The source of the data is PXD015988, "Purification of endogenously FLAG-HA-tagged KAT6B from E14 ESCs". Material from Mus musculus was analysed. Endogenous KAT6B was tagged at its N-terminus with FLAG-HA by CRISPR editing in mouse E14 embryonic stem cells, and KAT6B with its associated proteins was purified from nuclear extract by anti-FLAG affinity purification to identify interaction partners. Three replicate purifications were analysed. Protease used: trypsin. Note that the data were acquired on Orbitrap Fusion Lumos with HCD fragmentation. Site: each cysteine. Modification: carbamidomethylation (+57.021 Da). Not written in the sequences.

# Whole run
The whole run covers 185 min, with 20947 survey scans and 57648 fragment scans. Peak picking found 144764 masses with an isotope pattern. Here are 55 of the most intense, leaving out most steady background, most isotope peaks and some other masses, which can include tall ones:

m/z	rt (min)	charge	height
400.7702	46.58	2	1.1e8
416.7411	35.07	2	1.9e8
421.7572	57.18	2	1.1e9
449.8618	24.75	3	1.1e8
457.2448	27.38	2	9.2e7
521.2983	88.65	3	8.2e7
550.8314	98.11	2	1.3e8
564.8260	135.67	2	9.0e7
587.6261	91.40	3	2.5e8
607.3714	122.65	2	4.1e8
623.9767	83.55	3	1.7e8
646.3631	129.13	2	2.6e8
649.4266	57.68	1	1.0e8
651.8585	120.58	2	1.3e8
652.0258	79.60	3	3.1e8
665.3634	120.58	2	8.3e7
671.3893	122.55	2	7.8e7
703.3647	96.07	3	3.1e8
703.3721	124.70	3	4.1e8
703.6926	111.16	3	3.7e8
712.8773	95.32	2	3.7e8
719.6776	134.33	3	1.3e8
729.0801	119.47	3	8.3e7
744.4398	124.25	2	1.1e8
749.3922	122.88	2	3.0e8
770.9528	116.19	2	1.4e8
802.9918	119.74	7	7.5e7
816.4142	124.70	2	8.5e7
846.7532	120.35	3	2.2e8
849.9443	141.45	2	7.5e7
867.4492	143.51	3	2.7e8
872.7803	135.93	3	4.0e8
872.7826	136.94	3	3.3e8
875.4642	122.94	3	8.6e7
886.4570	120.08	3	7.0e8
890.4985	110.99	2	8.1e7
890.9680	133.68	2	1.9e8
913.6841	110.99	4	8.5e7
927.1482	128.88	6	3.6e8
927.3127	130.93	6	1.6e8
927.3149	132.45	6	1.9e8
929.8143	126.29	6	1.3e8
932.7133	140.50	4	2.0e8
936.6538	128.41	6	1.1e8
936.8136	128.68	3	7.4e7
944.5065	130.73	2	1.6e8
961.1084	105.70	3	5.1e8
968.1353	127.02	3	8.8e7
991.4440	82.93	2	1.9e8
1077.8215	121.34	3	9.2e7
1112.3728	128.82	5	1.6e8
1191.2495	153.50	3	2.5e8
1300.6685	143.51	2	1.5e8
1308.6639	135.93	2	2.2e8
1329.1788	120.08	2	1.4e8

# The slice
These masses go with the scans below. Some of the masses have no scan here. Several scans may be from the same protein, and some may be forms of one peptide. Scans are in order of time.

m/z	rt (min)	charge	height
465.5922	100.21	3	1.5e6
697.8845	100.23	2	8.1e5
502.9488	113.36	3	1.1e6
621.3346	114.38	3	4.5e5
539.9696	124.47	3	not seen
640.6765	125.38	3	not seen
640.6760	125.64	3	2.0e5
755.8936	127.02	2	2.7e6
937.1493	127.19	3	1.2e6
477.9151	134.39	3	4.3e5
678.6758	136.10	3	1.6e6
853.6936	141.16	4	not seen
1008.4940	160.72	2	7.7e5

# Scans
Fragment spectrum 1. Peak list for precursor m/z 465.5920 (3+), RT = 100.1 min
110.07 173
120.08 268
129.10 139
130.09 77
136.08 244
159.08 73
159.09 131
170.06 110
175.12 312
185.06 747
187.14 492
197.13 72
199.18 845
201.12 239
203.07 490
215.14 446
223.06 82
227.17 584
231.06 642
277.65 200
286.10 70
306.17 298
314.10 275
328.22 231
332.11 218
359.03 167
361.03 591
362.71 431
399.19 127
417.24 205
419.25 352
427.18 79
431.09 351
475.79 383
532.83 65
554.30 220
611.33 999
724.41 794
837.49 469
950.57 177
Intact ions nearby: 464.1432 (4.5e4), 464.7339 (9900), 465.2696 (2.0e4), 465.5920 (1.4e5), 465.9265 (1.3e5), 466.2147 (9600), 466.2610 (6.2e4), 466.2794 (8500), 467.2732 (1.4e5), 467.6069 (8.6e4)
Call: DDTLLLIGHLER, 99%
Source protein: MKIAA0225 protein (Nup205, Q6ZQG1)
Peaks accounted for: y5 = 611.33 | int LL-CO = 199.18 | y6 = 724.41 | b2 = 231.06 | int LL = 227.17 | int TL-CO = 187.14 | a2 = 203.07 | y7 = 837.49 | int TL = 215.14 | y6^2 = 362.71 | y8^2 = 475.79 | y7^2 = 419.25 | y1 = 175.12 | y5^2 = 306.17 | b3-H2O = 314.10 | int TLL = 328.22 | y4 = 554.30 | b3 = 332.11 | y3 = 417.24 | y4^2 = 277.65 | y8 = 950.57 | imm(H) = 110.07 | b4-H2O = 427.18 | int TL-H2O = 197.13

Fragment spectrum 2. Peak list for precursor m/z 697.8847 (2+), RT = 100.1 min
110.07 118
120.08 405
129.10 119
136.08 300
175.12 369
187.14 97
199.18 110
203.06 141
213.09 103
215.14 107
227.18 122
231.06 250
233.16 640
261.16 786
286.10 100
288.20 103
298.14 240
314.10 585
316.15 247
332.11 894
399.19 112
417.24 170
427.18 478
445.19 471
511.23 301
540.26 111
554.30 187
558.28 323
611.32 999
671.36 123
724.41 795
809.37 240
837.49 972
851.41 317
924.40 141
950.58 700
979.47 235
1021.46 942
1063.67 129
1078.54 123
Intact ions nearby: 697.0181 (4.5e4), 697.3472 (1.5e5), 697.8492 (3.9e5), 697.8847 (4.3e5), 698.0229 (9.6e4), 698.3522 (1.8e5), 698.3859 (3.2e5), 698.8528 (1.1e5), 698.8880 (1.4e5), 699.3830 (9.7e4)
Same neutral mass as scan 1, in a different charge state and at about the same time. Shared peaks include scan 1's b3, y1, y3, y4, y5, y6, y7 and y8.
Call: DDTLLLIGHLER, 99%
Source protein: MKIAA0225 protein (Nup205, Q6ZQG1)
Peaks accounted for: y5 = 611.32 | y7 = 837.49 | b3 = 332.11 | y6 = 724.41 | y8 = 950.58 | b3-H2O = 314.10 | b4-H2O = 427.18 | b4 = 445.19 | y1 = 175.12 | b5 = 558.28 | b2 = 231.06 | y4 = 554.30 | y3 = 417.24 | a2 = 203.06 | b6 = 671.36 | int LL = 227.18 | imm(H) = 110.07 | b5-H2O = 540.26 | int LL-CO = 199.18 | int TL = 215.14 | int TL-CO = 187.14

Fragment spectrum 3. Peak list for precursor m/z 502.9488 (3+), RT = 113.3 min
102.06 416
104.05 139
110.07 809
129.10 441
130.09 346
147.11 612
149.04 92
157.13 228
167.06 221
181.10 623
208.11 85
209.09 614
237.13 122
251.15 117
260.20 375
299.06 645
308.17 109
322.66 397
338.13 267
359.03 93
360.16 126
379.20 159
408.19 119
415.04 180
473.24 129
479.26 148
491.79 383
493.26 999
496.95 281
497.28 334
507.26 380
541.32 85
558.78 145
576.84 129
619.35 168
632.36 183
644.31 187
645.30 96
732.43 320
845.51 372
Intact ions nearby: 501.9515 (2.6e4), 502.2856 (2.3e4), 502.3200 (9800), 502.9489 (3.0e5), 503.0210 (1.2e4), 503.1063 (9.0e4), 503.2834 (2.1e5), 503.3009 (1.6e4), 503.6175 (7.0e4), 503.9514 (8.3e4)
Call: QPEAVHLLDMILK, 99%
Source protein: MKIAA0225 protein (Nup205, Q6ZQG1)
Peaks accounted for: b9-H2O^2 = 493.26 | imm(H) = 110.07 | b2-NH3 = 209.09 | y1 = 147.11 | y1-H2O = 129.10 | imm(E) = 102.06 | b6-H2O^2 = 322.66 | y8^2 = 491.79 | b5-H2O = 507.26 | y2 = 260.20 | y7 = 845.51 | y1-NH3 = 130.09 | precursor-H2O^3 13C = 497.28 | y6 = 732.43 | precursor-H2O^3 = 496.95 | b3-NH3 = 338.13 | b6-H2O = 644.31 | y11-H2O^2 = 632.36 | y5 = 619.35 | b7-H2O^2 = 379.20 | int HLLD = 479.26 | b10-H2O^2 = 558.78 | imm(M) = 104.05 | int LLDM = 473.24 | y10^2 = 576.84 | int LDM = 360.16 | int VH = 237.13 | b4-H2O = 408.19 | int HL = 251.15 | int AVH = 308.17 | b6-NH3 = 645.30 | b2-H2O = 208.11 | y9^2 = 541.32

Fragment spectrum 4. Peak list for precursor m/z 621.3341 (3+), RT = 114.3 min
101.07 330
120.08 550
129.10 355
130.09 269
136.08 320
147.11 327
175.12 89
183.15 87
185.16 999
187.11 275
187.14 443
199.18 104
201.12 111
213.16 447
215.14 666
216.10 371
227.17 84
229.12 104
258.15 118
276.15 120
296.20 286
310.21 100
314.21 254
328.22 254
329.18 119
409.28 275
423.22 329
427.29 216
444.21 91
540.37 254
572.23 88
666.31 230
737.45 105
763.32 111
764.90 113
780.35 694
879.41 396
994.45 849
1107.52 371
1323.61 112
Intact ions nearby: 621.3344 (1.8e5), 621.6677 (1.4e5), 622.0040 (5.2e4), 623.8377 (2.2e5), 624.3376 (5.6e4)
Call: VLTLLSQIDVNNEFEK, 99%
Source protein: MKIAA0225 protein (Nup205, Q6ZQG1)
Peaks accounted for: a2 = 185.16 | y8 = 994.45 | y6 = 780.35 | int LT = 215.14 | imm(F) = 120.08 | b2 = 213.16 | int LT-CO = 187.14 | y7 = 879.41 | int SQ = 216.10 | y9 = 1107.52 | y1-H2O = 129.10 | imm(Q) = 101.07 | y3 = 423.22 | y1 = 147.11 | b3-H2O = 296.20 | b4-H2O = 409.28 | y1-NH3 = 130.09 | b3 = 314.21 | int LTL = 328.22 | b5 = 540.37 | y5 = 666.31 | b4 = 427.29 | y2 = 276.15 | int LSQ = 329.18 | y2-H2O = 258.15 | int LS = 201.12 | y6-NH3 = 763.32 | b7-H2O = 737.45 | int LL-CO = 199.18 | int ID = 229.12 | int LTL-H2O = 310.21 | int SQID = 444.21 | int LL = 227.17

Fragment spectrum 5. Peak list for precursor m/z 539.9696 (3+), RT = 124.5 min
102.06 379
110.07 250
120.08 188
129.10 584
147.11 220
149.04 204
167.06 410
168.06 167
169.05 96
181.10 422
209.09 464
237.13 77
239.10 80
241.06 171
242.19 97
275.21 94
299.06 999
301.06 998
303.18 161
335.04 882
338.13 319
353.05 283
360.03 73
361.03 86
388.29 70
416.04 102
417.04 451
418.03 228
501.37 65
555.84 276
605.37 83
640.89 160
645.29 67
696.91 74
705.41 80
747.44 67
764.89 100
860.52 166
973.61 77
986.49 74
Call: (-17.03)-QPEAVHLLDMILKK, 99%
Source protein: MKIAA0225 protein (Nup205, Q6ZQG1)
Peaks accounted for: y1-H2O = 129.10 | b2 = 209.09 | a2 = 181.10 | imm(E) = 102.06 | b3 = 338.13 | y9^2 = 555.84 | imm(H) = 110.07 | y1 = 147.11 | y7 = 860.52 | y11^2 = 640.89 | y2 = 275.21 | y10^2 = 605.37 | y12^2 = 705.41 | y8 = 973.61 | b9 = 986.49 | y12-NH3^2 = 696.91 | y3 = 388.29 | b6 = 645.29 | y6 = 747.44 | y4 = 501.37

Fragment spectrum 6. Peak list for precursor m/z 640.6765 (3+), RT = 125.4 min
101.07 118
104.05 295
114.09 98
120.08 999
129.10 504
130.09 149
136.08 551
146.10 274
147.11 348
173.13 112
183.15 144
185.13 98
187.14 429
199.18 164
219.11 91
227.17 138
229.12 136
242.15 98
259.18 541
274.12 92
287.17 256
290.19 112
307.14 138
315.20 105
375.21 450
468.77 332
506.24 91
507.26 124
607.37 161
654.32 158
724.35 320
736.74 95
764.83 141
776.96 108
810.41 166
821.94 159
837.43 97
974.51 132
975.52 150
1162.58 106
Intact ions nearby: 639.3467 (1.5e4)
Call: RIHSLITDFLAFMPMK, 99%
Source protein: MKIAA0225 protein (Nup205, Q6ZQG1)
Peaks accounted for: imm(F) = 120.08 | y1-H2O = 129.10 | y3 = 375.21 | y1 = 147.11 | b8^2 = 468.77 | y6 = 724.35 | imm(M) = 104.05 | b5 = 607.37 | b14^2 = 821.94 | y1-NH3 = 130.09 | y7 = 837.43 | y4 = 506.24

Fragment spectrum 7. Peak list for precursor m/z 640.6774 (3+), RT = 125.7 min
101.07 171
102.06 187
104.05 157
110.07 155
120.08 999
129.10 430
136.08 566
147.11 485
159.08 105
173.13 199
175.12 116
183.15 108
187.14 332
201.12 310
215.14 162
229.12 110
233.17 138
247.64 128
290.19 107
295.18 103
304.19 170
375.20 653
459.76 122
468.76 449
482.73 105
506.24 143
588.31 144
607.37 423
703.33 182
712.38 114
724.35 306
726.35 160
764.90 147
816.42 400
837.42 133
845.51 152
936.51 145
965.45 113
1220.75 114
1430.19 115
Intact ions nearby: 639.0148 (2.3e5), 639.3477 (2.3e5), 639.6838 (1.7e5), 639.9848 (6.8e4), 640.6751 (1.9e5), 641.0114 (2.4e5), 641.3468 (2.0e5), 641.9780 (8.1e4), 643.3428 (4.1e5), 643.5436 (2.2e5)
The same precursor as scan 6 and at about the same time. Shared peaks include scan 6's b5, b8^2, y1, y3, y4, y6 and y7.
Call: RIHSLITDFLAFMPMK, 99%
Source protein: MKIAA0225 protein (Nup205, Q6ZQG1)
Peaks accounted for: imm(F) = 120.08 | y3 = 375.20 | y1 = 147.11 | b8^2 = 468.76 | y1-H2O = 129.10 | b5 = 607.37 | int IT-CO = 187.14 | int SL = 201.12 | y6 = 724.35 | int SL-CO = 173.13 | b5^2 = 304.19 | int IT = 215.14 | imm(M) = 104.05 | imm(H) = 110.07 | b13-NH3^2 = 764.90 | b8 = 936.51 | y4 = 506.24 | y7 = 837.42 | b4^2 = 247.64 | b8-H2O^2 = 459.76 | b5-H2O^2 = 295.18

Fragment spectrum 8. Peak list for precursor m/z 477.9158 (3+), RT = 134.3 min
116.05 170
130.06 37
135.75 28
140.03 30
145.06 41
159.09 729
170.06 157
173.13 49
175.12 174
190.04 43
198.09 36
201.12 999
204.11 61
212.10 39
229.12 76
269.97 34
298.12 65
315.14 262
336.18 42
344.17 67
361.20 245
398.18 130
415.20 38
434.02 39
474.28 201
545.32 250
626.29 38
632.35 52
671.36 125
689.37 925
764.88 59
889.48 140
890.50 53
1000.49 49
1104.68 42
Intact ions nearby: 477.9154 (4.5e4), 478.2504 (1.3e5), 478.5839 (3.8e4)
Call: DIWQTVGSALWR, 99%
Source protein: MKIAA0225 protein (Nup205, Q6ZQG1)
Peaks accounted for: a2 = 201.12 | y6 = 689.37 | imm(W) = 159.09 | int WQ = 315.14 | y4 = 545.32 | y2 = 361.20 | y3 = 474.28 | y1 = 175.12 | y8 = 889.48 | y6-H2O = 671.36 | b2 = 229.12 | y2-NH3 = 344.17 | y5 = 632.35 | y6-H2O^2 = 336.18 | int GS = 145.06 | b3 = 415.20 | b5-H2O = 626.29

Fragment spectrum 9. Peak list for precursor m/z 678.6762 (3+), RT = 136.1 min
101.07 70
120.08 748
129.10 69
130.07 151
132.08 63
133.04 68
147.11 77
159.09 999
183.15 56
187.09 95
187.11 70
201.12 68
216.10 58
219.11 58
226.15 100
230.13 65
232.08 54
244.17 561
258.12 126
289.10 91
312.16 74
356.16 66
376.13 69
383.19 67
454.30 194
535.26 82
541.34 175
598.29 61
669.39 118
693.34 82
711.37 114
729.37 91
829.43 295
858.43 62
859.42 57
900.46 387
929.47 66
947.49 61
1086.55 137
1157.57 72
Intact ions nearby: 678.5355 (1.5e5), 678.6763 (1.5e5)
Call: QSLAESLFAWACQSPLPK isolated at M+1, 99%
Source protein: MKIAA0225 protein (Nup205, Q6ZQG1)
Peaks accounted for: imm(W) = 159.09 | imm(F) = 120.08 | y2 = 244.17 | y8 = 900.46 | y7 = 829.43 | y4 = 454.30 | y5 = 541.34 | y9 = 1086.55 | int AW = 258.12 | y6 = 669.39 | b7-H2O = 711.37 | y2-H2O = 226.15 | int CQ = 289.10 | b7 = 729.37 | y9-NH3^2 = 535.26 | y1 = 147.11 | b3-NH3 = 312.16 | y10 = 1157.57 | a1 = 101.07 | int CQS = 376.13 | y1-H2O = 129.10 | imm(C(cam)) = 133.04 | int SL = 201.12 | b4-NH3 = 383.19 | b9-H2O = 929.47 | int AW-CO = 230.13 | b8-H2O = 858.43 | b9 = 947.49 | b6-H2O = 598.29 | int FA = 219.11 | b2 = 216.10 | b8-NH3 = 859.42 | int AC = 232.08

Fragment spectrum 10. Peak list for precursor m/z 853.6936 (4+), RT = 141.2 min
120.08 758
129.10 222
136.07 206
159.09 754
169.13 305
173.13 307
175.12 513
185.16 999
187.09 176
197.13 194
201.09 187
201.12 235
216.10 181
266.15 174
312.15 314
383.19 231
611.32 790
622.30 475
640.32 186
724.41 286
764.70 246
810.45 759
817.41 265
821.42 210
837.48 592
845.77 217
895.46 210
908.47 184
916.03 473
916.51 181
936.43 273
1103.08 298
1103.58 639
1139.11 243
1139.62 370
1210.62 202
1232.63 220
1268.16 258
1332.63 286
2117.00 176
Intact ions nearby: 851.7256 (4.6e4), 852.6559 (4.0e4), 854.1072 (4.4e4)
Call: QSLAESLFAWACQ(+0.98)SPLPKDDTLLLIGHLER isolated at M+2, 45%; or QSLAESLFAWACQSPLPKDDTLLLIGHLER isolated at M+3, 40%
Deamidation and a 13C precursor both add about 1 Da.
Source protein: MKIAA0225 protein (Nup205, Q6ZQG1)
Fragments explained for the first candidate: y5 = 611.32 | y14^2 = 810.45 | imm(F) = 120.08 | imm(W) = 159.09 | y19^2 = 1103.58 | y7 = 837.48 | y1 = 175.12 | b3-NH3 = 312.15 | int SL-CO = 173.13 | y6 = 724.41 | y20^2 = 1139.11 | int SL = 201.12 | b4-NH3 = 383.19 | int AE = 201.09 | b2 = 216.10

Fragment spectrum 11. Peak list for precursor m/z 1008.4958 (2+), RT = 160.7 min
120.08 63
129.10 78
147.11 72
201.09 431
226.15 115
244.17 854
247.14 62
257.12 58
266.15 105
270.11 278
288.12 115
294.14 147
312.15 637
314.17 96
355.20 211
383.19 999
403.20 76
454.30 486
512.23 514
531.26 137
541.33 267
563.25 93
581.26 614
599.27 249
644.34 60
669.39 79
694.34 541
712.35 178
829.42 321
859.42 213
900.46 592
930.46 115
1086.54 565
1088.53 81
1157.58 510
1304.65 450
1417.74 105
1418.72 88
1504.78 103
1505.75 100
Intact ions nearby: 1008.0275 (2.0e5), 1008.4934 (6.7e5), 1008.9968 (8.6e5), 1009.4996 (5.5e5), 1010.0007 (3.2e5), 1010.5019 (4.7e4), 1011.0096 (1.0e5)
Call: (-17.03)-QSLAESLFAWACQSPLPK, 99%
Source protein: MKIAA0225 protein (Nup205, Q6ZQG1)
Peaks accounted for: b4 = 383.19 | y2 = 244.17 | b3 = 312.15 | b6-H2O = 581.26 | y8 = 900.46 | y9 = 1086.54 | b7-H2O = 694.34 | b5 = 512.23 | y10 = 1157.58 | y4 = 454.30 | y11 = 1304.65 | int AE = 201.09 | y7 = 829.42 | int AES-H2O = 270.11 | y5 = 541.33 | b6 = 599.27 | b8 = 859.42 | a4 = 355.20 | b7 = 712.35 | b3-H2O = 294.14 | b9 = 930.46 | int AES = 288.12 | y2-H2O = 226.15 | y12 = 1417.74 | int LAE = 314.17 | y6 = 669.39 | y1-H2O = 129.10 | y1 = 147.11 | imm(F) = 120.08

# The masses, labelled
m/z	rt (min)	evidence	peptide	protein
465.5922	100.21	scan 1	DDTLLLIGHLER	Nup205
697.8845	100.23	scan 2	DDTLLLIGHLER	Nup205
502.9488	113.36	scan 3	QPEAVHLLDMILK	Nup205
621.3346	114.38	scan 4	VLTLLSQIDVNNEFEK	Nup205
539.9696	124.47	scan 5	(-17.03)-QPEAVHLLDMILKK	Nup205
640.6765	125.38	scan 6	RIHSLITDFLAFMPMK	Nup205
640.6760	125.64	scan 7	RIHSLITDFLAFMPMK	Nup205
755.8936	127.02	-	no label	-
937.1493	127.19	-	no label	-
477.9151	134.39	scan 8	DIWQTVGSALWR	Nup205
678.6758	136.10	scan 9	QSLAESLFAWACQSPLPK isolated at M+1	Nup205
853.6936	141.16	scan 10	QSLAESLFAWACQ(+0.98)SPLPKDDTLLLIGHLER isolated at M+2 (uncertain)	Nup205
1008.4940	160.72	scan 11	(-17.03)-QSLAESLFAWACQSPLPK	Nup205

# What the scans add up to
- Scans 1, 2, 3, 4, 5, 6, 7, 8, 9, 10 and 11: 8 peptides of MKIAA0225 protein (Nup205, Q6ZQG1). These scans cover residues 78-89, 91-104, 245-260, 285-314 and 450-465 of its 2067 residues.